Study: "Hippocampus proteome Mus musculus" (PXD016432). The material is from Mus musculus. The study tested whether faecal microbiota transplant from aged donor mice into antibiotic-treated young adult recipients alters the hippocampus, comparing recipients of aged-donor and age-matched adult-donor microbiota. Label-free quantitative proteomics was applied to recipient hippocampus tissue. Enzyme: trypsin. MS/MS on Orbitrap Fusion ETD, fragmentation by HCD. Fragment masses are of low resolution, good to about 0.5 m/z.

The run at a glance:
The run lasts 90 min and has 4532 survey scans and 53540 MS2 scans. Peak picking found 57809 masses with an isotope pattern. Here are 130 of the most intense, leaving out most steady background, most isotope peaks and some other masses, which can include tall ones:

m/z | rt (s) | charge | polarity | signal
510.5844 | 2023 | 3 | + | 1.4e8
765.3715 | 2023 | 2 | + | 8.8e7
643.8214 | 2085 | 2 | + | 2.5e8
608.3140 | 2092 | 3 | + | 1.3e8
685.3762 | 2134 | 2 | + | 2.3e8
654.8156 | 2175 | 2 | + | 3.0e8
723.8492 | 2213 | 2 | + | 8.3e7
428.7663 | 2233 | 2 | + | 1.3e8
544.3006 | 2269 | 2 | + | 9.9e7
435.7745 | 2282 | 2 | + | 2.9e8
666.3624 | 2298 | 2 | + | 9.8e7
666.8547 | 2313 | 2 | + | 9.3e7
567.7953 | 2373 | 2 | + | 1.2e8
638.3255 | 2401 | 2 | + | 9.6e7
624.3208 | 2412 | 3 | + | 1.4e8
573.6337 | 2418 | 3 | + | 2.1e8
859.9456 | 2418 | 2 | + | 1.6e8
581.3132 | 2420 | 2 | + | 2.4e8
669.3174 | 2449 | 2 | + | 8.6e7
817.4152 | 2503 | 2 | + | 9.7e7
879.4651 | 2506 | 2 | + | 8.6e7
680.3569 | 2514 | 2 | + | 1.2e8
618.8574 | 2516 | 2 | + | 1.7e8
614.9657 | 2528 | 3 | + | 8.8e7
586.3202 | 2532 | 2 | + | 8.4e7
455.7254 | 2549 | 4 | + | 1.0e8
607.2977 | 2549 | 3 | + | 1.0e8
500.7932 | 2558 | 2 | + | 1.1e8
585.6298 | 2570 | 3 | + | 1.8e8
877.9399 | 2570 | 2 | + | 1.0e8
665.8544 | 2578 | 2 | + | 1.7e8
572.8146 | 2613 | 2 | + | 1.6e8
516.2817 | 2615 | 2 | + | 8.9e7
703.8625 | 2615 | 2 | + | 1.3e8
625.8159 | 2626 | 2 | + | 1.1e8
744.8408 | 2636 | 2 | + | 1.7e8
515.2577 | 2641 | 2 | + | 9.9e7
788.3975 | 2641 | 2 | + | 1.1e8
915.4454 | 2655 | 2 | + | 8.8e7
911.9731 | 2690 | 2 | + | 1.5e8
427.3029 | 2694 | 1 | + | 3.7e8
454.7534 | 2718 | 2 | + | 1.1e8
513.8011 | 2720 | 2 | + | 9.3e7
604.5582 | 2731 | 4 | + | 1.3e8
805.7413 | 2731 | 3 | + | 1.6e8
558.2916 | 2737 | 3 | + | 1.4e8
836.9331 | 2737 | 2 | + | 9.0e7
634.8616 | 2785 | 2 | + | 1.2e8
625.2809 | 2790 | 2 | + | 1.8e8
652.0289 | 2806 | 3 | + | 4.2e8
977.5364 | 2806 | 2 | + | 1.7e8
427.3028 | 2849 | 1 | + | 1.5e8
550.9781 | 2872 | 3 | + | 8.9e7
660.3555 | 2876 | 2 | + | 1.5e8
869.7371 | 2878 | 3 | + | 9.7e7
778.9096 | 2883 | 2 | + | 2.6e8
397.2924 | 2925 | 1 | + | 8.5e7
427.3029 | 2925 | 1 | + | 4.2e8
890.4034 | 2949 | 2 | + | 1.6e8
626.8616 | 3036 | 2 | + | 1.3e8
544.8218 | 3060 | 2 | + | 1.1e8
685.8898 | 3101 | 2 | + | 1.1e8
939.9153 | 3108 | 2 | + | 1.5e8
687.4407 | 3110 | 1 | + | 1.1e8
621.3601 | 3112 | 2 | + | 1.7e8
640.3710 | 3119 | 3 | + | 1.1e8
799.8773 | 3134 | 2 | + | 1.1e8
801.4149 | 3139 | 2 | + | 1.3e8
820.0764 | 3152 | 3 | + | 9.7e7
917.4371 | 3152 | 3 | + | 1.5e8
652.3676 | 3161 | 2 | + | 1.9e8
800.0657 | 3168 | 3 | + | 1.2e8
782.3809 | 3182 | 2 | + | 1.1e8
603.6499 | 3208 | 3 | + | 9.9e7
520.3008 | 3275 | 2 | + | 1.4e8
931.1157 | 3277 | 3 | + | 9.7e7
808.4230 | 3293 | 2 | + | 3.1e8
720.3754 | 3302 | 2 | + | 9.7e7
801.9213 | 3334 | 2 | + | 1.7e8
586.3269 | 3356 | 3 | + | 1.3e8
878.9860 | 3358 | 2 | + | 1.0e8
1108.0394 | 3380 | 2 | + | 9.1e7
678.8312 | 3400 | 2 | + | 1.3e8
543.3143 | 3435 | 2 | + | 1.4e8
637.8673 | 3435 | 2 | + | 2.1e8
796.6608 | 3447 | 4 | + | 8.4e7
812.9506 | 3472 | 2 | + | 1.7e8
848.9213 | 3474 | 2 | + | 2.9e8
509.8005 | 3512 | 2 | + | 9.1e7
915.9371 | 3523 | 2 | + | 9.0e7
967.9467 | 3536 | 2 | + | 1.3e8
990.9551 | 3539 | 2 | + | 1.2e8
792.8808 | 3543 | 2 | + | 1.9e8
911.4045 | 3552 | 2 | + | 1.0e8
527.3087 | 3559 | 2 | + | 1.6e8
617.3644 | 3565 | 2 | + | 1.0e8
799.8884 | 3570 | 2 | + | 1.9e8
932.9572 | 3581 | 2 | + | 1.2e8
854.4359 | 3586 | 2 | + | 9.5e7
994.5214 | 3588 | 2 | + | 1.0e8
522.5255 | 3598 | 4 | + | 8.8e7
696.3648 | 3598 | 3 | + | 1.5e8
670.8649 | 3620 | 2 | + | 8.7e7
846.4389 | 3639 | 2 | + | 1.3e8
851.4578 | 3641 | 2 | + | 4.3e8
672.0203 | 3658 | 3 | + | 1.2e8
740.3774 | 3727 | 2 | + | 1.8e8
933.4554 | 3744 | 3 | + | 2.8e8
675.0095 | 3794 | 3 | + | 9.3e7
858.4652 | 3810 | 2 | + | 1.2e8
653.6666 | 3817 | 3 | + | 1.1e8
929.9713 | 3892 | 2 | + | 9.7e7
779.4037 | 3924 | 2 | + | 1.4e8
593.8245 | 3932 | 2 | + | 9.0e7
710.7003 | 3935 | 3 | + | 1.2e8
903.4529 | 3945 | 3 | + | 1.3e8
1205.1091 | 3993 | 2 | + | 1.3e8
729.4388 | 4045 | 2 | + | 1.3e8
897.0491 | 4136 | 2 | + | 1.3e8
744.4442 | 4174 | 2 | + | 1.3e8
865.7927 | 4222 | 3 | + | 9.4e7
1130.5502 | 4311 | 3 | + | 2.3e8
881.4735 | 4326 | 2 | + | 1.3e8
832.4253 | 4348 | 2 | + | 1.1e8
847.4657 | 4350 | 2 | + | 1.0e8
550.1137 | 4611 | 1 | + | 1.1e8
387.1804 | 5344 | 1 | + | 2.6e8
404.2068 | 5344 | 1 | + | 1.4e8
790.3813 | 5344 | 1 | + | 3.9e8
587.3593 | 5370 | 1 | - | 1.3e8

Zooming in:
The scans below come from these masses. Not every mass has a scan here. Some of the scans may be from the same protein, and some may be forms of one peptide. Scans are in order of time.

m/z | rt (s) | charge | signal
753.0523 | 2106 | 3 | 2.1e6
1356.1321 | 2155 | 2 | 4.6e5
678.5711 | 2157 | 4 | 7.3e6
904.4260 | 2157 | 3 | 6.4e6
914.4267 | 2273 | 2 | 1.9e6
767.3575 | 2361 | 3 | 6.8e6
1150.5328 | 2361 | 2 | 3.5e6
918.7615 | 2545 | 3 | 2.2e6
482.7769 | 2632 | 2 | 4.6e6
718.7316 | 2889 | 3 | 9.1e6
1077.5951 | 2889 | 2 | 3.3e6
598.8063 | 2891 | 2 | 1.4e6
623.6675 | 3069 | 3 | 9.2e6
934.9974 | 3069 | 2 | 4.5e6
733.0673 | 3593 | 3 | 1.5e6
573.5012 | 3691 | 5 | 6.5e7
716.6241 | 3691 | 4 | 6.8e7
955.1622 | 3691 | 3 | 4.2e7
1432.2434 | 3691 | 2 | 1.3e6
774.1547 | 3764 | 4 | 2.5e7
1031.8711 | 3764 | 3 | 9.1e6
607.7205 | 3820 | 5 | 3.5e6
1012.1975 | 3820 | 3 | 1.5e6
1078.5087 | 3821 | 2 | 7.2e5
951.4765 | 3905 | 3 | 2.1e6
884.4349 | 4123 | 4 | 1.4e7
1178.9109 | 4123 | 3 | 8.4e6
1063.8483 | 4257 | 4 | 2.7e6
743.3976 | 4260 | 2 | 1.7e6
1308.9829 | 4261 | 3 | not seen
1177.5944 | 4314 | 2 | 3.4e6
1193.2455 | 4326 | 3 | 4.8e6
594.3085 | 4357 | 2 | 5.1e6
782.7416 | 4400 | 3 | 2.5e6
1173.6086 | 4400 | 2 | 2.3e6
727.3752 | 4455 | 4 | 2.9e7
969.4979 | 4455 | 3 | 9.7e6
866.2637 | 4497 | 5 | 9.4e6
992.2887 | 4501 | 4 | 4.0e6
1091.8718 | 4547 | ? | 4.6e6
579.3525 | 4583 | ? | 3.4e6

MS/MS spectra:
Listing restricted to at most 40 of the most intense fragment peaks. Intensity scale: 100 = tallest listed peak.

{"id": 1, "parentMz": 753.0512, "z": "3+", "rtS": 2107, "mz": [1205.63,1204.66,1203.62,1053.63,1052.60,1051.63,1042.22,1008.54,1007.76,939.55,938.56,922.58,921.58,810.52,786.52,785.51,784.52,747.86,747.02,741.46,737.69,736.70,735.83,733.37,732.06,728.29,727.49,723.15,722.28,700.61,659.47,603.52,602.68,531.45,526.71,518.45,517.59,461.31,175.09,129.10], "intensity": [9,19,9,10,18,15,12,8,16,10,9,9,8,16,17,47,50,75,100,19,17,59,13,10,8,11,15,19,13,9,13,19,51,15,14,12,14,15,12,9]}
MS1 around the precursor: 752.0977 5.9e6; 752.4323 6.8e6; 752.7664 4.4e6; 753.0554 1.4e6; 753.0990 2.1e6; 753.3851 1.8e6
Suggested sequence: no peptide assigned

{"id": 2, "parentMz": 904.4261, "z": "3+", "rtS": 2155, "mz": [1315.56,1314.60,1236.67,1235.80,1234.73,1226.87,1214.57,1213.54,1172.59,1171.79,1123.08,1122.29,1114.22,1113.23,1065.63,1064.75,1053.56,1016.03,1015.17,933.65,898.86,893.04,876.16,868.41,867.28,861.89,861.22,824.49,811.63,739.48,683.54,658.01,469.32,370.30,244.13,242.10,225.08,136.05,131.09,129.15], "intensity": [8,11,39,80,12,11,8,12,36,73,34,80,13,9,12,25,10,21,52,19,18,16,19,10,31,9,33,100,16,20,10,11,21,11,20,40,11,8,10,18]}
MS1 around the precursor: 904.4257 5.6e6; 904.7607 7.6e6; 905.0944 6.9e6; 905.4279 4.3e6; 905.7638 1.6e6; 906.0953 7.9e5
Suggested sequence: IQKVDVYDEGSYTC(+57.02)SVQTQHEPK
Confidence: confident
Other contenders: none
Fragment annotation: y(2) +PK 244.13, y(7) 867.28, y(9) +SV 1053.56, y(10) +C(+57.02) 1213.54, y(11) +T 1314.60, y(11)++ 658.01, y(14)++ +GSY 811.63, y(15)++ +E 876.16, y(16)++ +D 933.65, y(17)++ +Y 1015.17, y(18)++ +V 1064.75, y(19)++ +D 1122.29, y(20)++ +V 1171.79, y(21)++ +K 1235.80, y(21)+++ 824.49, b(2) +IQ 242.10, b(4) +KV 469.32, b(21)++ 1234.73, y(1)-H2O 129.15, b(2)-NH3 225.08, b(3) or y(6)++ 370.30, y(12)++ or y(6) 739.48, Y immonium 136.05, y(7) isotope 868.41, y(10) isotope 1214.57, y(11) isotope 1315.56

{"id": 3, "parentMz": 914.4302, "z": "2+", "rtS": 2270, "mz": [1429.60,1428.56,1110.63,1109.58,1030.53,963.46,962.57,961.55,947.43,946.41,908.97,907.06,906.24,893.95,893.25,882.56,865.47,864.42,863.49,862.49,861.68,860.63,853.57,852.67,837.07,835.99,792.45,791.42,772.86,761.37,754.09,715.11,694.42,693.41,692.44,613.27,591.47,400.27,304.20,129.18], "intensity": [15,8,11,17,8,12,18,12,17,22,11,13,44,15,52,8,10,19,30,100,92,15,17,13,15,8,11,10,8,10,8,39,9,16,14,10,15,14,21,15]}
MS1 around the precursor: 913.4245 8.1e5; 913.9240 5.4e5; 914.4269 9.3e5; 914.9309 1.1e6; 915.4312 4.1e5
Suggested sequence: (+43.01)-IKDPDAAKPEDWDER
Confidence: unlikely
Other contenders: none
Fragment annotation: y(2) +ER 304.20, y(7) 946.41, y(12) 1428.56, y(12)++ 715.11, b(3) +(+43.01)-IKD 400.27, b(8) 882.56, b(9)-H2O 961.55, b(9)-NH3 962.57, a(1) 129.18, y(7) isotope 947.43, b(9)-NH3 isotope 963.46

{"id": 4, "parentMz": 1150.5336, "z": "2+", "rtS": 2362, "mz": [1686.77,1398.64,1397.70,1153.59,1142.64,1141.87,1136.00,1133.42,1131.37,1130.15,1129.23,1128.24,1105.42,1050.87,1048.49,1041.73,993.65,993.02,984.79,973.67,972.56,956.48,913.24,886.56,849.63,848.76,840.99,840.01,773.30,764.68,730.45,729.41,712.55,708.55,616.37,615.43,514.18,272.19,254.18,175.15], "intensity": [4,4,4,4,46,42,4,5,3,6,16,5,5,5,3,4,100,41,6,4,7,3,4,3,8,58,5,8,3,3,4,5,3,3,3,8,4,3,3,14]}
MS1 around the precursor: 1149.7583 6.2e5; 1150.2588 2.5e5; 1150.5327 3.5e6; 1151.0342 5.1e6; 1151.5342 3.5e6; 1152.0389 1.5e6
Suggested sequence: (+42.01)-ASDC(+57.02)EPALNQAESRNPTLER
Confidence: confident
Other contenders: none
Fragment annotation: y(1) +R 175.15, y(5) 615.43, y(6) +N 729.41, y(8) +SR 972.56, y(13)++ 764.68, y(15)++ +PA 848.76, y(16)++ +E 913.24, y(17)++ +C(+57.02) 993.02, b(7) 773.30, b(8) +L 886.56, b(13)-NH3 1398.64, precursor-H2O++ 1141.87, y(5) isotope 616.37, y(8) isotope 973.67

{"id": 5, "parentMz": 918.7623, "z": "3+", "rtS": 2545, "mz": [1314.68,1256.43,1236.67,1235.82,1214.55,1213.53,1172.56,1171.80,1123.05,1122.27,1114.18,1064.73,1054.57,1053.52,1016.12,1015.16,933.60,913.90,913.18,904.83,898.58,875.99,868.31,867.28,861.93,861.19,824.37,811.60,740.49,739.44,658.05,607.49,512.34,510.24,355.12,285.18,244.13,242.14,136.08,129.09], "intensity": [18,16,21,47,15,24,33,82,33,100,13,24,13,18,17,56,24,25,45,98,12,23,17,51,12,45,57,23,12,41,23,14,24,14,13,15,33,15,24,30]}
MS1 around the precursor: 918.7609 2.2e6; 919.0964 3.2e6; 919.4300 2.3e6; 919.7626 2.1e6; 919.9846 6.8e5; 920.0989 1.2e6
Against scan 2, the neutral mass is about 43.01 Da heavier. The peaks in common include scan 2's y(11)++, y(14)++, y(15)++, y(16)++, y(17)++, y(18)++, y(19)++ and y(20)++. Shifted by that mass: that scan's b(4) to 512.34.
Suggested sequence: IQK(+43.01)VDVYDEGSYTC(+57.02)SVQTQHEPK
Confidence: possible
Other contenders: (+43.01)-IQKVDVYDEGSYTC(+57.02)SVQTQHEPK [unlikely]
Fragment annotation, taking the likeliest candidate: y(2) +PK 244.13, y(4) +HE 510.24, y(7) +QTQ 867.28, y(9) +SV 1053.52, y(10) +C(+57.02) 1213.53, y(10)++ 607.49, y(11) +T 1314.68, y(11)++ 658.05, y(14)++ +GSY 811.60, y(15)++ +E 875.99, y(16)++ +D 933.60, y(17)++ +Y 1015.16, y(18)++ +V 1064.73, y(19)++ +D 1122.27, y(20)++ +V 1171.80, b(2) +IQ 242.14, b(4) +K(+43.01)V 512.34, y(1)-H2O 129.09, b(19)-H2O++ 1114.18, y(6) or y(12)++ 739.44, Y immonium 136.08, y(7) isotope 868.31, y(9) isotope 1054.57, y(10) isotope 1214.55

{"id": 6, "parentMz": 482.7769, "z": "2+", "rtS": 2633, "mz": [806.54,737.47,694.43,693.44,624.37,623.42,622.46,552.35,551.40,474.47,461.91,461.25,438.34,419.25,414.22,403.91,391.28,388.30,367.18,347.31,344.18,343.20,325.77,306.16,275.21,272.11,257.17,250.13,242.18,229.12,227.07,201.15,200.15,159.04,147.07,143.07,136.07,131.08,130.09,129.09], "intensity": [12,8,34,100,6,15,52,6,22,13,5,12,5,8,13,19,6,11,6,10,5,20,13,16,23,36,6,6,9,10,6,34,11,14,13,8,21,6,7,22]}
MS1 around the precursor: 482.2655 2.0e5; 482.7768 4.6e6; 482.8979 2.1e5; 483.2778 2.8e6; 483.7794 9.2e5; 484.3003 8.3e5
Suggested sequence: (+43.01)-DIAAYIKK
Confidence: probable
Other contenders: none
Fragment annotation: y(1) +K 147.07, y(2) +K 275.21, y(3) +I 388.30, y(4) +Y 551.40, y(5) +A 622.46, y(6) +A 693.44, y(6)++ 347.31, y(7) +I 806.54, y(7)++ 403.91, b(1) +(+43.01)-D 159.04, b(2) +I 272.11, b(3) +A 343.20, b(4) +A 414.22, y(1)-H2O 129.09, y(2)-H2O 257.17, Y immonium 136.07, y(4) isotope 552.35, y(5) isotope 623.42, y(6) isotope 694.43

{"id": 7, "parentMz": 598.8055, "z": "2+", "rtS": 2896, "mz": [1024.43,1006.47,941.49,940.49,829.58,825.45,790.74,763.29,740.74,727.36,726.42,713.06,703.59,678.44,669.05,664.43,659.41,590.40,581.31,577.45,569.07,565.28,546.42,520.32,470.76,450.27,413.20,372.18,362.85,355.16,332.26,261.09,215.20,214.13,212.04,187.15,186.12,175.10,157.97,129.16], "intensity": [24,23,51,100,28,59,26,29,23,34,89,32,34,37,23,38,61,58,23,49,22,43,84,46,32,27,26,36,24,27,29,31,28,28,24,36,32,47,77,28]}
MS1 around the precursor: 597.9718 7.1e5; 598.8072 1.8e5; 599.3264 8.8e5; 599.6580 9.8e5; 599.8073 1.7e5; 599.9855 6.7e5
Suggested sequence: RVVDHAEENK
Confidence: confident
Other contenders: none
Fragment annotation: y(2) +NK 261.09, y(6) 727.36, y(8) +VD 941.49, b(6) 678.44, a(1) or y(1)-H2O 129.16, b(3) or y(6)-H2O++ 355.16

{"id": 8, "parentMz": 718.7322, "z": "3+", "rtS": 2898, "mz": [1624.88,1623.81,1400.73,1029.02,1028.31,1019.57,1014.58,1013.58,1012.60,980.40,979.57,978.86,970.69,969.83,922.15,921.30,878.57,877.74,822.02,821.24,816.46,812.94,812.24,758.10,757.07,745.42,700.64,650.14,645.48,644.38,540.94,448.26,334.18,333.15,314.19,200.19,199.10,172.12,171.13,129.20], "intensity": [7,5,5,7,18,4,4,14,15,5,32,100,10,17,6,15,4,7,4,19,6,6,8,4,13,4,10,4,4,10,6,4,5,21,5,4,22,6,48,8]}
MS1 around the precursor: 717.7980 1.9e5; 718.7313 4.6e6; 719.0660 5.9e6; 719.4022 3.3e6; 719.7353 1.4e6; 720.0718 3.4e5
Suggested sequence: VVDSLQLTGTKPVATPVDWK
Confidence: confident
Other contenders: none
Fragment annotation: y(2) +WK 333.15, y(3) +D 448.26, y(5) +PV 644.38, y(6) +T 745.42, y(7) +A 816.46, y(9) +PV 1012.60, y(12)++ +GTK 650.14, y(13)++ +T 700.64, y(14)++ +L 757.07, y(15)++ +Q 821.24, y(16)++ +L 877.74, y(17)++ +S 921.30, y(18)++ +D 978.86, y(19)++ +V 1028.31, b(2) +VV 199.10, b(3) +D 314.19, b(10) 1014.58, y(1)-H2O 129.20, y(15)-NH3 1623.81, y(18)-H2O++ 969.83, a(2) 171.13, y(5) isotope 645.48, y(15)-NH3 isotope 1624.88

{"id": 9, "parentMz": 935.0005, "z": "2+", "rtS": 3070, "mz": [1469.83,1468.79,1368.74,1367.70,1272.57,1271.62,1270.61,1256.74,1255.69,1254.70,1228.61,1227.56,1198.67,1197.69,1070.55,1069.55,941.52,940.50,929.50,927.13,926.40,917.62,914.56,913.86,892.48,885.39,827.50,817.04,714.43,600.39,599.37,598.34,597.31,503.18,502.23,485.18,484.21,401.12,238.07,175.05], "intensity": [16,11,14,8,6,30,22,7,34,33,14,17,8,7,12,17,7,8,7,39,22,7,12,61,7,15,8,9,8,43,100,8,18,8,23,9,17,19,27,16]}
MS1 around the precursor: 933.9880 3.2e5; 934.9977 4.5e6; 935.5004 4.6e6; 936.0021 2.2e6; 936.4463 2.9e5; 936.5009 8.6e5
Suggested sequence: (+43.01)-GHYTIGKEIIDPVLDR
Confidence: probable
Other contenders: none
Fragment annotation: y(1) +R 175.05, y(5) 599.37, y(6) +D 714.43, y(7) +I 827.50, y(8) +I 940.50, y(9) +E 1069.55, y(10) +K 1197.69, y(11) +G 1254.70, y(13) +TI 1468.79, y(15)++ +HY 885.39, b(2) +(+43.01)-GH 238.07, b(3) +Y 401.12, b(8) 929.50, b(11) +IID 1270.61, b(5)-H2O 597.31, y(4)-H2O or b(4)-H2O 484.21, y(4) or b(4) 502.23, b(12) or y(12) 1367.70, b(5)-H2O isotope 598.34, y(5) isotope 600.39, y(9) isotope 1070.55

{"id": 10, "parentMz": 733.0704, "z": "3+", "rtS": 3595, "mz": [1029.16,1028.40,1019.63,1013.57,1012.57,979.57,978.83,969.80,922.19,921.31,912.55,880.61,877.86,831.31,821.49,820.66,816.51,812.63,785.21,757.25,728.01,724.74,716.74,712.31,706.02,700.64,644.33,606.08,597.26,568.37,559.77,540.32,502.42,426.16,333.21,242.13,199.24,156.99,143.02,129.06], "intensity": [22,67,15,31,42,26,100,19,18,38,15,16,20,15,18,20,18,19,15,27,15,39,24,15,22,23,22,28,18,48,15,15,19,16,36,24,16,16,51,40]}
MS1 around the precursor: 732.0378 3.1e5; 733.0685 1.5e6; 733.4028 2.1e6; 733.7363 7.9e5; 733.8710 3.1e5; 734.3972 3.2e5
Relative to scan 8, this peptide measures about 43.01 Da heavier. Shared peaks include that scan's y(7), y(9), y(13)++, y(14)++, y(16)++, y(17)++, y(18)++ and y(19)++. Moved by the same mass: scan 8's b(2) to 242.13.
Suggested sequence: (+43.01)-VVDSLQLTGTKPVATPVDWK
Confidence: likely
Other contenders: none
Fragment annotation: y(2) +WK 333.21, y(5) +PVD 644.33, y(7) +AT 816.51, y(9) +PV 1012.57, y(13)++ 700.64, y(14)++ +L 757.25, y(16)++ +LQ 877.86, y(17)++ +S 921.31, y(18)++ +D 978.83, y(19)++ +V 1028.40, b(1) +(+43.01)-V 143.02, b(2) +V 242.13, y(1)-H2O 129.06, b(4)-H2O 426.16, y(9) isotope 1013.57

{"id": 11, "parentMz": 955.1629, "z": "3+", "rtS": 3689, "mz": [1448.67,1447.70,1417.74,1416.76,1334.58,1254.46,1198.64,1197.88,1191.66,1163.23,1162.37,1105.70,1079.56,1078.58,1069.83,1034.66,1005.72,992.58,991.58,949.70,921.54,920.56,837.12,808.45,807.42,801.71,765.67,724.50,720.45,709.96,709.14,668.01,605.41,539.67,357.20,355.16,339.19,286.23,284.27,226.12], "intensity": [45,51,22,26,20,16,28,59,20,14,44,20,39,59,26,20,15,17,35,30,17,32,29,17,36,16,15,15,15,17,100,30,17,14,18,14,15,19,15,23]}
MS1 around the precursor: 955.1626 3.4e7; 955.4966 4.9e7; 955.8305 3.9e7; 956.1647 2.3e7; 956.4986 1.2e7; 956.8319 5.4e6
Suggested sequence: VADALANAAGHLDDLPGALSALSDLHAHK
Confidence: confident
Other contenders: none
Fragment annotation: y(2) +HK 284.27, y(3) +A 355.16, y(5) +LH 605.41, y(6) +D 720.45, y(7) +S 807.42, y(8) +L 920.56, y(9) +A 991.58, y(10) +S 1078.58, y(11) +L 1191.66, y(14) +PGA 1416.76, y(14)++ 709.14, y(15)++ +L 765.67, y(19)++ 1005.72, y(21)++ +AG 1069.83, y(23)++ +NA 1162.37, y(24)++ +A 1197.88, y(25)++ +L 1254.46, b(3) +VAD 286.23, b(4) +A 357.20, b(14) 1334.58, b(14)++ 668.01, b(15) +L 1447.70, b(15)++ 724.50, b(17)++ +PG 801.71, b(4)-H2O 339.19, y(7) isotope 808.45, y(8) isotope 921.54, y(9) isotope 992.58, y(10) isotope 1079.56, y(14) isotope 1417.74, b(15) isotope 1448.67

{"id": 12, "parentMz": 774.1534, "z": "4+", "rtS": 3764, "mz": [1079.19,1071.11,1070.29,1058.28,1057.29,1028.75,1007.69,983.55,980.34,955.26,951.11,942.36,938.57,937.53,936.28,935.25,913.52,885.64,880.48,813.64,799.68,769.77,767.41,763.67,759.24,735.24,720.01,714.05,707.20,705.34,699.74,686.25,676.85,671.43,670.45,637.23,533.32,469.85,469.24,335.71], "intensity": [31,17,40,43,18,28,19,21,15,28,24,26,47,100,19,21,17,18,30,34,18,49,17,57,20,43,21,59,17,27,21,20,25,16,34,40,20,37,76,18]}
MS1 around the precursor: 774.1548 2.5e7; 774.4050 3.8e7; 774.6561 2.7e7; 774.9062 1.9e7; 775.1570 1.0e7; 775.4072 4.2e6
Suggested sequence: (+43.01)-LLSHC(+57.02)LLVTLASHHPADFTPAVHASLDK
Confidence: likely
Other contenders: none
Fragment annotation: y(5) 533.32, y(6) +H 670.45, y(6)++ 335.71, y(9) +PAV 937.53, y(9)++ 469.24, y(14)++ 735.24, y(18)++ 951.11, y(19)++ +L 1007.69, y(20)++ +T 1058.28, y(25)+++ 913.52, b(6) 767.41, b(7) +L 880.48, b(14)++ 813.64, b(17)++ +PAD 955.26, b(17)+++ 637.23, b(18)++ +F 1028.75, b(19)++ +T 1079.19, b(19)+++ 720.01, b(27)+++ 983.55, b(19)-H2O++ 1070.29, b(18)+++ or y(13)++ 686.25, precursor-H2O++++ 769.77, y(6) isotope 671.43, y(9) isotope 938.57

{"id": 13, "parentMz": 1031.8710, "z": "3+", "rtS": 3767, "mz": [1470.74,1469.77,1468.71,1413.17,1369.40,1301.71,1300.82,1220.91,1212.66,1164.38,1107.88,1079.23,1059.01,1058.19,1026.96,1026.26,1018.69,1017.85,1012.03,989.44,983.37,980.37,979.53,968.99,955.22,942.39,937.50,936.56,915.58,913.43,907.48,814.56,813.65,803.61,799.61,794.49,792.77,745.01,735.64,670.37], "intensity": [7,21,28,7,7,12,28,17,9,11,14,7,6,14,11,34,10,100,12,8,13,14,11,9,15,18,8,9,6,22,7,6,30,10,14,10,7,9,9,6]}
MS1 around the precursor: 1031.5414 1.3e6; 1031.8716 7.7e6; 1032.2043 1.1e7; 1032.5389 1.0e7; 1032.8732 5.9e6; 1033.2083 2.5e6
Suggested sequence: (+43.01)-LLSHC(+57.02)LLVTLASHHPADFTPAVHASLDK
Confidence: unlikely
Other contenders: none
Fragment annotation: y(6) 670.37, y(14) 1468.71, y(15)++ +H 803.61, y(17)++ +SH 915.58, y(20)++ +TLA 1058.19, y(21)++ +V 1107.88, y(22)++ +L 1164.38, y(23)++ +L 1220.91, y(25)++ +HC(+57.02) 1369.40, y(25)+++ 913.43, y(26)++ +S 1413.17, b(8) 979.53, b(13)++ 745.01, b(14)++ +H 813.65, b(17)++ +PAD 955.22, b(19)++ +FT 1079.23, b(22)++ +PAV 1212.66, b(27)+++ 983.37, y(15)-H2O++ 794.49, y(24)++ or y(12) 1300.82, precursor-H2O+++ 1026.26, y(14) isotope 1469.77

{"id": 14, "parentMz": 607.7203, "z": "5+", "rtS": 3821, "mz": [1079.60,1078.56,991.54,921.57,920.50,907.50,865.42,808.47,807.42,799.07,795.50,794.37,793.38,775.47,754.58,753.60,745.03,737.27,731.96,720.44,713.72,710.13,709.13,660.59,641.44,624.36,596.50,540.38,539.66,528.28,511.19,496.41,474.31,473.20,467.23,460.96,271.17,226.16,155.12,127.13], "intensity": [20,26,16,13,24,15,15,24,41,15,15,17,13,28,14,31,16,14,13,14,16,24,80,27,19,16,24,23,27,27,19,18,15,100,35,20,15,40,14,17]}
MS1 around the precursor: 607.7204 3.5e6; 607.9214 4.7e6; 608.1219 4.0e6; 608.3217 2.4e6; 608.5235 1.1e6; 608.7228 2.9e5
Compared with scan 11, the neutral mass is about 171.10 Da heavier. The peaks in common include scan 11's y(6), y(7), y(8), y(9), y(10) and y(14)++. Shifted by that mass, divided by the ion's charge: scan 11's b(4) to 528.28 (b(5) here), b(14)++ to 753.60 (b(15)++ here).
Suggested sequence: (+43.01)-KVADALANAAGHLDDLPGALSALSDLHAHK
Confidence: probable
Other contenders: none
Fragment annotation: y(6) 720.44, y(7) +S 807.42, y(8) +L 920.50, y(8)++ 460.96, y(9) +A 991.54, y(9)++ 496.41, y(10) +S 1078.56, y(11)++ +L 596.50, y(13)++ +GA 660.59, y(14)++ +P 709.13, y(21)+++ 713.72, y(22)+++ +A 737.27, y(24)+++ +AN 799.07, b(2) +(+43.01)-KV 271.17, b(5) +ADA 528.28, b(6) +L 641.44, b(15)++ 753.60, b(6)-NH3 624.36, y(8) isotope 921.57, y(10) isotope 1079.60

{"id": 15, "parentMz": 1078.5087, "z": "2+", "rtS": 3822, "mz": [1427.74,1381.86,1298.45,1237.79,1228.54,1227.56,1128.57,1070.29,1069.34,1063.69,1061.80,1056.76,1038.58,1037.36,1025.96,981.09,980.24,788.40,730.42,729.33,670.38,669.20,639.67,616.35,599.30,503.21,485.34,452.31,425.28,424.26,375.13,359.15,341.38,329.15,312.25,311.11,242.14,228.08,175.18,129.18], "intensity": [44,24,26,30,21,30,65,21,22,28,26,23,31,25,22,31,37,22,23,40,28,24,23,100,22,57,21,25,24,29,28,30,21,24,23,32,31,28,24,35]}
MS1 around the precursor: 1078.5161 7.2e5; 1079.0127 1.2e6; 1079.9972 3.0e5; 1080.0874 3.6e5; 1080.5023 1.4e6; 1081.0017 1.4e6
Suggested sequence: (+43.01)-TTEQLIEAVNNGDFEAYAK
Confidence: possible
Other contenders: none
Fragment annotation: y(4) 452.31, y(10) 1128.57, y(11) +V 1227.56, y(12) +A 1298.45, y(13) +E 1427.74, b(3) +(+43.01)-TTE 375.13, b(4) +Q 503.21, b(5) +L 616.35, b(6) +I 729.33, y(1)-H2O 129.18, b(2)-H2O 228.08, b(4)-H2O 485.34, b(5)-NH3 599.30, precursor-H2O++ 1069.34, b(6) isotope 730.42, y(11) isotope 1228.54

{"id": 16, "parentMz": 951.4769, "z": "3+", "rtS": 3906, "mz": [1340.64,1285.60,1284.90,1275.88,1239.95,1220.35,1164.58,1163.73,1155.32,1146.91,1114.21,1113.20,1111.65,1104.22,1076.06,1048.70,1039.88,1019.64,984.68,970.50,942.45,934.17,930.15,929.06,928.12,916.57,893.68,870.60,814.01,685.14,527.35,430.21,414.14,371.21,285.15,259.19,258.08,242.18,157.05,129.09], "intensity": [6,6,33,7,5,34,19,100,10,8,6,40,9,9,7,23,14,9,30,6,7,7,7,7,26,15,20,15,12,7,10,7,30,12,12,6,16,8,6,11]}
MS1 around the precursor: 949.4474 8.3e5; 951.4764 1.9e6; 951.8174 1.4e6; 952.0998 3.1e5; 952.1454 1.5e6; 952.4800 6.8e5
Suggested sequence: (+43.01)-IQEITEQLDITTSEYEKEKLNER
Confidence: possible
Other contenders: none
Fragment annotation: y(7) 916.57, y(14)++ 870.60, y(15)++ +D 928.12, y(16)++ +L 984.68, y(17)++ +Q 1048.70, y(18)++ +E 1113.20, y(19)++ +T 1163.73, y(20)++ +I 1220.35, y(21)++ +E 1284.90, b(1) +(+43.01)-I 157.05, b(2) +Q 285.15, b(3) +E 414.14, b(4) +I 527.35, y(18)-H2O++ 1104.22, a(1) 129.09, a(8) 970.50, b(22)+++ or y(22)-H2O+++ 893.68, y(17)-H2O++ or y(17)-NH3++ 1039.88

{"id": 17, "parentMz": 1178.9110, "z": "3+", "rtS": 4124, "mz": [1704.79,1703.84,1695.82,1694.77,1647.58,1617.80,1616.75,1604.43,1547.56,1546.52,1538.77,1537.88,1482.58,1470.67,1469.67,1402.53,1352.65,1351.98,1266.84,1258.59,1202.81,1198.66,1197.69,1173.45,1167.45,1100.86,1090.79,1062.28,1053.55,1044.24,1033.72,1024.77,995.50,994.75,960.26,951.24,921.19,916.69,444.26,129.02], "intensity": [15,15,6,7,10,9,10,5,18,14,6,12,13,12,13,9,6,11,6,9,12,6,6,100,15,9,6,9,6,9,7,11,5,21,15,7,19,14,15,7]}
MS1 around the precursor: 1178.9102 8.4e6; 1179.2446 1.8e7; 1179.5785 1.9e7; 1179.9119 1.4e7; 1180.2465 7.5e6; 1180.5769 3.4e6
Suggested sequence: KLSDQC(+57.02)TGLQGFLVFHSFGGGTGSGFTSLLMER
Confidence: confident
Other contenders: none
Fragment annotation: y(9) 1053.55, y(11) +GS 1197.69, y(15) 1469.67, y(16) +F 1616.75, y(18)++ +HS 921.19, y(19)++ +F 994.75, y(20)++ +V 1044.24, y(21)++ +L 1100.86, y(23)++ +GF 1202.81, y(24)++ +Q 1266.84, y(26)++ +GL 1351.98, y(27)++ +T 1402.53, y(28)++ +C(+57.02) 1482.58, y(29)++ +Q 1546.52, y(31)++ +SD 1647.58, b(4) 444.26, b(16)++ 916.69, b(17)++ +S 960.26, b(18)++ +F 1033.72, b(19)++ +G 1062.28, b(20)++ +G 1090.79, b(17)-H2O++ 951.24, y(17) or y(32)++ 1703.84, y(11) isotope 1198.66, y(15) isotope 1470.67, y(16) isotope 1617.80

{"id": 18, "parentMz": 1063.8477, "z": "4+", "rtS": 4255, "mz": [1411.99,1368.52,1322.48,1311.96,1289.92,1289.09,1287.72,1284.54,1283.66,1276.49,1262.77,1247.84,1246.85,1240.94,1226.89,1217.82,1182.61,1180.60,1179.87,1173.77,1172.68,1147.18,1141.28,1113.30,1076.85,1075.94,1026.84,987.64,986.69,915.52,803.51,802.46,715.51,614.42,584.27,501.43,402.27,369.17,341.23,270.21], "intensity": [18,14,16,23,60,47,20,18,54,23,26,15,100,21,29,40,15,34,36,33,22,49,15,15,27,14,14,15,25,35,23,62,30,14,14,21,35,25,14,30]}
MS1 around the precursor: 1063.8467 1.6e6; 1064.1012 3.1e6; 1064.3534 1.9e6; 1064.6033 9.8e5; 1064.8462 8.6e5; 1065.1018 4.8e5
Suggested sequence: ISSVQSIVPALEIANAHRKPLVIIAEDVDGEALSTLVLNR isolated at M+1
Confidence: possible
Other contenders: ISSVQSIVPALEIAN(+0.98)AHRKPLVIIAEDVDGEALSTLVLNR [unlikely]; ISSVQ(+0.98)SIVPALEIANAHRKPLVIIAEDVDGEALSTLVLNR [unlikely]
Fragment annotation, taking the likeliest candidate: y(3) +LNR 402.27, y(4) +V 501.43, y(5) +L 614.42, y(6) +T 715.51, y(7) +S 802.46, y(8) +L 915.52, y(9) +A 986.69, y(11) +GE 1172.68, y(12) +D 1287.72, y(34)+++ 1217.82, y(35)+++ +S 1246.85, y(36)+++ +Q 1289.09, y(37)+++ +V 1322.48, b(3)-H2O 270.21, b(4)-H2O 369.17, b(6)-H2O 584.27, b(21)++ or b(32)+++ 1113.30, y(33)+++ or b(34)+++ 1179.87, y(7) isotope 803.51, y(9) isotope 987.64

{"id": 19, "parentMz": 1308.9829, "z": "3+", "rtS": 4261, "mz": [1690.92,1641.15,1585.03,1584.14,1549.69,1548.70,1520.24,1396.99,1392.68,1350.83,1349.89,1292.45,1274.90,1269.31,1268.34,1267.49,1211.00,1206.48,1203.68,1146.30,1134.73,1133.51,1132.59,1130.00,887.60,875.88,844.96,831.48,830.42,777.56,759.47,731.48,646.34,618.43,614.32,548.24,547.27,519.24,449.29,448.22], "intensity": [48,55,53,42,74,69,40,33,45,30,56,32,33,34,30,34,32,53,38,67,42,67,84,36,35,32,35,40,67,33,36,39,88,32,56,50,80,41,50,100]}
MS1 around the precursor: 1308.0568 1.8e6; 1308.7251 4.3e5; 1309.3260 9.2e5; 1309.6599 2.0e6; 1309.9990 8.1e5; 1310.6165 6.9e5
Suggested sequence: YFHVVIAGPQDSPFEGGTFKLELFLPEEYPMAAPK
Confidence: probable
Other contenders: none
Fragment annotation: y(6) 614.32, y(7) +Y 777.56, y(10) +PEE 1132.59, y(12) +FL 1392.68, y(24)++ 1349.89, y(27)++ +PQD 1520.24, y(28)++ +G 1548.70, y(29)++ +A 1584.14, b(3) +YFH 448.22, b(4) +V 547.27, b(5) +V 646.34, b(6) +I 759.47, b(7) +A 830.42, b(8) +G 887.60, b(21)++ 1146.30, b(22)++ +E 1211.00, b(23)++ +L 1267.49, b(7) isotope 831.48, y(10) isotope 1133.51

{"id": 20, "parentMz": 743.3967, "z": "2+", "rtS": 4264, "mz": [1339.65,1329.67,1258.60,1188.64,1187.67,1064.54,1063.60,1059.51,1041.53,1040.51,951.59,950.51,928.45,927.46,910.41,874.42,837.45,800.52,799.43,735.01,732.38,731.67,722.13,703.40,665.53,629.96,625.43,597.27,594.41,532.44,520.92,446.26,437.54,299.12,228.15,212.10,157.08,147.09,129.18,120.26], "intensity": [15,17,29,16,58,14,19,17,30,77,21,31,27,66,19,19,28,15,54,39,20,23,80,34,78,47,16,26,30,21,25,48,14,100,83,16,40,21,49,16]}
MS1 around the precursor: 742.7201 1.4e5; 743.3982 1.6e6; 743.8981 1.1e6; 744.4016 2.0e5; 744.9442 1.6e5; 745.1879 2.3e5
Suggested sequence: (+43.01)-IAAFLQSDRFFK
Confidence: probable
Other contenders: none
Fragment annotation: y(1) +K 147.09, y(4) +RFF 597.27, y(6) +SD 799.43, y(7) +Q 927.46, y(8) +L 1040.51, y(8)++ 520.92, y(9) +F 1187.67, y(9)++ 594.41, y(10) +A 1258.60, y(10)++ 629.96, y(11) +A 1329.67, y(11)++ 665.53, b(1) +(+43.01)-I 157.08, b(2) +A 228.15, b(3) +A 299.12, b(4) +F 446.26, b(11) 1339.65, y(7)-NH3 910.41, a(1) 129.18, F immonium 120.26, y(6) isotope 800.52, y(7) isotope 928.45, y(8) isotope 1041.53, y(9) isotope 1188.64

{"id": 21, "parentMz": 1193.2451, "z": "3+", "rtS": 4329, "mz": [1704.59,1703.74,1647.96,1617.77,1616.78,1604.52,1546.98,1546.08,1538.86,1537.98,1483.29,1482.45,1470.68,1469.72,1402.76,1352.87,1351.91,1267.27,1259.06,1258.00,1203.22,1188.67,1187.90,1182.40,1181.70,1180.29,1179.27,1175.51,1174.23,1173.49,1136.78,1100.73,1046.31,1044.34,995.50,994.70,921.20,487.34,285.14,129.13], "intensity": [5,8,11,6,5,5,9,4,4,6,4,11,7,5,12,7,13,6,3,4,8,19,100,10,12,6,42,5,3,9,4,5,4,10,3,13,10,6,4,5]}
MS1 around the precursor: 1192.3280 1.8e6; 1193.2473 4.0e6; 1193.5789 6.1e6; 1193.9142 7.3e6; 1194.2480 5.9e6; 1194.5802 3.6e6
Suggested sequence: (+43.01)-KLSDQC(+57.02)TGLQGFLVFHSFGGGTGSGFTSLLMER
Confidence: unlikely
Other contenders: K(+43.01)LSDQC(+57.02)TGLQGFLVFHSFGGGTGSGFTSLLMER [unlikely]
Fragment annotation, taking the likeliest candidate: y(15) 1469.72, y(16) +F 1616.78, y(18)++ +HS 921.20, y(19)++ +F 994.70, y(20)++ +V 1044.34, y(21)++ +L 1100.73, y(22)++ +F 1174.23, y(26)++ 1351.91, y(28)++ +C(+57.02)T 1482.45, y(29)++ +Q 1546.08, b(2) +(+43.01)-KL 285.14, b(4) +SD 487.34, b(22)-H2O++ 1182.40, y(16) isotope 1617.77

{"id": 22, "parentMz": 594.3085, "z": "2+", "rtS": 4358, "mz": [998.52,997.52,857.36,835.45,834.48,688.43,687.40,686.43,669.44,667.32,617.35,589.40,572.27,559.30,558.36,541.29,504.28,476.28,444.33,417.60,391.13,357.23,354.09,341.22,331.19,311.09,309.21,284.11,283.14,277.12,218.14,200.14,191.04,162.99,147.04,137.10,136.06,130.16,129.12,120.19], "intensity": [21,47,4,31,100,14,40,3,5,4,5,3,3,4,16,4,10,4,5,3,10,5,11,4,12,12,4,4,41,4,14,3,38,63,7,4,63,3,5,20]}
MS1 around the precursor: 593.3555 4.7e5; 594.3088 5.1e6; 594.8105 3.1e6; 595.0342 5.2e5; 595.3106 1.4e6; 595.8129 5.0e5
Suggested sequence: (+43.01)-FYFENLLAK
Confidence: probable
Other contenders: none
Fragment annotation: y(1) +K 147.04, y(2) +A 218.14, y(3) +L 331.19, y(4) +L 444.33, y(5) +N 558.36, y(6) +E 687.40, y(7) +F 834.48, y(8) +Y 997.52, b(1) +(+43.01)-F 191.04, b(2) +Y 354.09, b(6) 857.36, y(1)-H2O 129.12, y(2)-H2O 200.14, y(5)-NH3 541.29, y(6)-H2O 669.44, a(1) 162.99, F immonium 120.19, Y immonium 136.06, y(5) isotope 559.30, y(6) isotope 688.43, y(7) isotope 835.45, y(8) isotope 998.52

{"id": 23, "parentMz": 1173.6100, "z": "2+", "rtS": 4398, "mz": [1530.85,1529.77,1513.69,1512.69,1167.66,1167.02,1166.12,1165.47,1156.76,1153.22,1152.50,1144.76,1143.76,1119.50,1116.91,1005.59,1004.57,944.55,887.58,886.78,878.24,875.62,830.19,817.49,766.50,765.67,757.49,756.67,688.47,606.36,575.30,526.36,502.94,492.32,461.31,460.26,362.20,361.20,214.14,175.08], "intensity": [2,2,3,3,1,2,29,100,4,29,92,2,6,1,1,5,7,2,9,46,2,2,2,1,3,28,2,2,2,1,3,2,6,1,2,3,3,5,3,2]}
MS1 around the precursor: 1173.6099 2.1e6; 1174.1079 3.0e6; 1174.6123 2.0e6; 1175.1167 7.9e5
Suggested sequence: (+43.01)-AVFVDLEPTVIDEIRNGPYR
Confidence: probable
Other contenders: none
Fragment annotation: y(4) 492.32, y(5) +N 606.36, y(8) +EIR 1004.57, y(13)++ 765.67, y(15)++ +LE 886.78, b(2) +(+43.01)-AV 214.14, b(3) +F 361.20, b(4) +V 460.26, b(5) +D 575.30, y(13)-NH3 1512.69, precursor-NH3++ 1165.47, y(8) isotope 1005.59

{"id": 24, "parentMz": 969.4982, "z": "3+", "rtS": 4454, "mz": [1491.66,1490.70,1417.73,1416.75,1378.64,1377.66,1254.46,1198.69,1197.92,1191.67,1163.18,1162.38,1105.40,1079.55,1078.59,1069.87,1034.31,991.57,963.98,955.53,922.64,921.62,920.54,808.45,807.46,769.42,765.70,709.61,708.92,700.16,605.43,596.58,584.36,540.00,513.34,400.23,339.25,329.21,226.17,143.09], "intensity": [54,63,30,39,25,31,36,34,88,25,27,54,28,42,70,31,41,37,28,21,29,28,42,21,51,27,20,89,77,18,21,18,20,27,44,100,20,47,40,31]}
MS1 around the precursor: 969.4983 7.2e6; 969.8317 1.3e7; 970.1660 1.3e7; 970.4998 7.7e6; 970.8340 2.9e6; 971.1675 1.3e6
Compared with scan 11, this peptide measures about 43.01 Da heavier. Shared peaks include that scan's y(11), y(14), y(14)++, y(15)++, y(21)++, y(23)++, y(24)++ and y(25)++. Shifted by that mass: that scan's b(3) to 329.21, b(4) to 400.23, b(14) to 1377.66, b(15) to 1490.70.
Suggested sequence: (+43.01)-VADALANAAGHLDDLPGALSALSDLHAHK
Confidence: probable
Other contenders: none
Fragment annotation: y(5) 605.43, y(7) +SD 807.46, y(8) +L 920.54, y(9) +A 991.57, y(10) +S 1078.59, y(10)++ 540.00, y(11) +L 1191.67, y(11)++ 596.58, y(14) +PGA 1416.75, y(14)++ 708.92, y(15)++ +L 765.70, y(20)++ 1034.31, y(21)++ +A 1069.87, y(22)++ +A 1105.40, y(23)++ +N 1162.38, y(24)++ +A 1197.92, y(25)++ +L 1254.46, b(1) +(+43.01)-V 143.09, b(3) +AD 329.21, b(4) +A 400.23, b(5) +L 513.34, b(6) +A 584.36, b(8) +NA 769.42, b(14) 1377.66, b(15) +L 1490.70, y(14)-H2O++ 700.16, y(7) isotope 808.45, y(8) isotope 921.62, y(10) isotope 1079.55, b(14) isotope 1378.64, y(14) isotope 1417.73, b(15) isotope 1491.66

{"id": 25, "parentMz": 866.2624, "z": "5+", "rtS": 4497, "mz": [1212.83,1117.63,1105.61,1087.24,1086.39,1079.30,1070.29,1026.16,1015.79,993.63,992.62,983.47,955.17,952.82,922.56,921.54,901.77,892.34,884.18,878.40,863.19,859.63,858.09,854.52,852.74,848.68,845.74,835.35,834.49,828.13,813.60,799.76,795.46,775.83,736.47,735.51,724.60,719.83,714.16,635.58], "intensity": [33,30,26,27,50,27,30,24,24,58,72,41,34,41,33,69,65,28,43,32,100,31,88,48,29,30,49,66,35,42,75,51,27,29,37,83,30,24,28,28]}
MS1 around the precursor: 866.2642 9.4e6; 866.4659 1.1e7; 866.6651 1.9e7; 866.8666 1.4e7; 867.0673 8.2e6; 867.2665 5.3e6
Suggested sequence: (+43.01)-LLSHC(+57.02)LLVTLASHHPADFTPAVHASLDKFLASVSTVLTSK
Confidence: unlikely
Other contenders: (+43.01)-LLSHC(+57.02)LLVTLASHHPADFTPAVHASLDKFIASVSTVLTSK [unlikely]
Fragment annotation, taking the likeliest candidate: y(7) 735.51, y(8) +V 834.49, y(9) +S 921.54, y(10) +A 992.62, y(11) +L 1105.61, y(21)++ 1086.39, y(21)+++ 724.60, y(24)+++ +DFT 845.74, y(26)+++ +PA 901.77, b(14)++ 813.60, b(17)++ +PAD 955.17, b(19)++ +FT 1079.30, b(21)+++ +PA 775.83, b(22)++ +V 1212.83, b(24)+++ +HA 878.40, b(27)+++ +SLD 983.47, b(28)+++ +K 1026.16, y(7) isotope 736.47, y(9) isotope 922.56, y(10) isotope 993.63

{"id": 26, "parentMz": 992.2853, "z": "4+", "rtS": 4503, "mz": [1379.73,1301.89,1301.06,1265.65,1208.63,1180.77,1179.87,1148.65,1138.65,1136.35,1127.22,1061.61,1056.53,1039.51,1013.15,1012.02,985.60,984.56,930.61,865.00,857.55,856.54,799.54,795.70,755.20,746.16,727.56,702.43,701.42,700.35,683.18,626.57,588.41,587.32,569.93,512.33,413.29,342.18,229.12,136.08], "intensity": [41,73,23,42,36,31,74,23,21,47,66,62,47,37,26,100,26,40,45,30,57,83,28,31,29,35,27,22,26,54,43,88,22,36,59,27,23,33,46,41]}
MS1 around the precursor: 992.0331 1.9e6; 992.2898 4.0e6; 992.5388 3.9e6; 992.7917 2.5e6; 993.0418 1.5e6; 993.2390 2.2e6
Suggested sequence: SRWPQELLQLLGSVSPNSVKPEMVAAYQ(+0.98)GVLVELAR
Confidence: possible
Other contenders: SRWPQELLQLLGSVSPN(+0.98)SVKPEMVAAYQGVLVELAR [unlikely]
Fragment annotation, taking the likeliest candidate: y(5) 587.32, y(6) +L 700.35, y(7) +V 799.54, y(8) +G 856.54, y(10) +YQ(+0.98) 1148.65, y(21)++ 1136.35, y(25)++ 1301.89, y(30)+++ 1061.61, b(9) 1138.65, b(9)++ 569.93, b(10)++ +L 626.57, b(11)++ +L 683.18, b(13)++ +GS 755.20, b(29)+++ 1056.53, b(3)-NH3 413.29, y(33)+++ or y(22)++ 1179.87, Y immonium 136.08, y(6) isotope 701.42, y(8) isotope 857.55

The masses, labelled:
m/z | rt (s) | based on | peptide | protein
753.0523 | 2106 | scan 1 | no label | -
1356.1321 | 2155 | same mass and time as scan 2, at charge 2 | IQKVDVYDEGSYTC(+57.02)SVQTQHEPK | Lsamp
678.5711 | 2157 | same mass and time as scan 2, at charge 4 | IQKVDVYDEGSYTC(+57.02)SVQTQHEPK | Lsamp
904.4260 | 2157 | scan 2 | IQKVDVYDEGSYTC(+57.02)SVQTQHEPK | Lsamp
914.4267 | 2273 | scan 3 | (+43.01)-IKDPDAAKPEDWDER (only a guess) | Calr, if the peptide is right
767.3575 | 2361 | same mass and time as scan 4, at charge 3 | (+42.01)-ASDC(+57.02)EPALNQAESRNPTLER | Ncdn
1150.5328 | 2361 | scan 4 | (+42.01)-ASDC(+57.02)EPALNQAESRNPTLER | Ncdn
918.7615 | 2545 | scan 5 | IQK(+43.01)VDVYDEGSYTC(+57.02)SVQTQHEPK (uncertain) | Lsamp, if the peptide is right
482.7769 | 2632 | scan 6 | (+43.01)-DIAAYIKK | Dynll2
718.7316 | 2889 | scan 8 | VVDSLQLTGTKPVATPVDWK | Prdx6
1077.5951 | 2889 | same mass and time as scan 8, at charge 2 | VVDSLQLTGTKPVATPVDWK | Prdx6
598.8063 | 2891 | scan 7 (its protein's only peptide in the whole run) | RVVDHAEENK | Arhgap29 (rests on one peptide)
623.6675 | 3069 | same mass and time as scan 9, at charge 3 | (+43.01)-GHYTIGKEIIDPVLDR | Tuba4a
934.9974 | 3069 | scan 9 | (+43.01)-GHYTIGKEIIDPVLDR | Tuba4a
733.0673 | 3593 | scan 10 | (+43.01)-VVDSLQLTGTKPVATPVDWK (uncertain) | Prdx6, if the peptide is right
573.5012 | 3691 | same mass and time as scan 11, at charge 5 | VADALANAAGHLDDLPGALSALSDLHAHK | a variant or close relative of Hba
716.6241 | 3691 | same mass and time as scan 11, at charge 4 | VADALANAAGHLDDLPGALSALSDLHAHK | a variant or close relative of Hba
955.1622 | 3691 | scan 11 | VADALANAAGHLDDLPGALSALSDLHAHK | a variant or close relative of Hba
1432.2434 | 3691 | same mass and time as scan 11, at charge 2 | VADALANAAGHLDDLPGALSALSDLHAHK | a variant or close relative of Hba
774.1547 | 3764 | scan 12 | (+43.01)-LLSHC(+57.02)LLVTLASHHPADFTPAVHASLDK (uncertain) | Hba (or a close relative), if the peptide is right
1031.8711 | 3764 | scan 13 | (+43.01)-LLSHC(+57.02)LLVTLASHHPADFTPAVHASLDK (only a guess) | Hba (or a close relative), if the peptide is right
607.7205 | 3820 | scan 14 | (+43.01)-KVADALANAAGHLDDLPGALSALSDLHAHK | a variant or close relative of Hba
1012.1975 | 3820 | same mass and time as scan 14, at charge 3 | (+43.01)-KVADALANAAGHLDDLPGALSALSDLHAHK | a variant or close relative of Hba
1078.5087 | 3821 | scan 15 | (+43.01)-TTEQLIEAVNNGDFEAYAK (only a guess) | Camk2b, if the peptide is right
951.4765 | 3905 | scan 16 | (+43.01)-IQEITEQLDITTSEYEKEKLNER (only a guess) | Hspd1, if the peptide is right
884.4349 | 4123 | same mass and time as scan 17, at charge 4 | KLSDQC(+57.02)TGLQGFLVFHSFGGGTGSGFTSLLMER | Tuba4a
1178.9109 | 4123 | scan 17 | KLSDQC(+57.02)TGLQGFLVFHSFGGGTGSGFTSLLMER | Tuba4a
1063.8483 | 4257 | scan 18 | ISSVQSIVPALEIANAHRKPLVIIAEDVDGEALSTLVLNR isolated at M+1 (only a guess) | Hspd1, if the peptide is right
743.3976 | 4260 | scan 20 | (+43.01)-IAAFLQSDRFFK | Gstm5
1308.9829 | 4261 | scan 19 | YFHVVIAGPQDSPFEGGTFKLELFLPEEYPMAAPK | Ube2n
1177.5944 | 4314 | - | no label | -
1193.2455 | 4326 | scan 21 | (+43.01)-KLSDQC(+57.02)TGLQGFLVFHSFGGGTGSGFTSLLMER (only a guess) | Tuba4a, if the peptide is right
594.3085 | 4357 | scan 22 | (+43.01)-FYFENLLAK | Camk2b
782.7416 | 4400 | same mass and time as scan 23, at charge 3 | (+43.01)-AVFVDLEPTVIDEIRNGPYR | Tuba4a
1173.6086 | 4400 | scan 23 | (+43.01)-AVFVDLEPTVIDEIRNGPYR | Tuba4a
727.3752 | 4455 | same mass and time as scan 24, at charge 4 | (+43.01)-VADALANAAGHLDDLPGALSALSDLHAHK | a variant or close relative of Hba
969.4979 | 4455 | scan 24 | (+43.01)-VADALANAAGHLDDLPGALSALSDLHAHK | a variant or close relative of Hba
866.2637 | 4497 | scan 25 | (+43.01)-LLSHC(+57.02)LLVTLASHHPADFTPAVHASLDKFLASVSTVLTSK (only a guess) | Hba (or a close relative), if the peptide is right
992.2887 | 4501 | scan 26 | SRWPQELLQLLGSVSPNSVKPEMVAAYQ(+0.98)GVLVELAR (uncertain) | Ncdn, if the peptide is right
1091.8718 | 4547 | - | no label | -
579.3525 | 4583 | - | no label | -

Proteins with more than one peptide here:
- Scans 9, 17 and 23: 3 peptides of Tubulin alpha-4A chain (Tuba4a, P68368). These scans cover residues 65-84, 106-121 and 124-156 of its 448 residues. Scan 21 may belong here too.
- Scans 11, 14 and 24: 2 peptides of Hemoglobin subunit alpha (Hba, P01942) or of its close relatives. Scans 12, 13 and 25 may belong here too.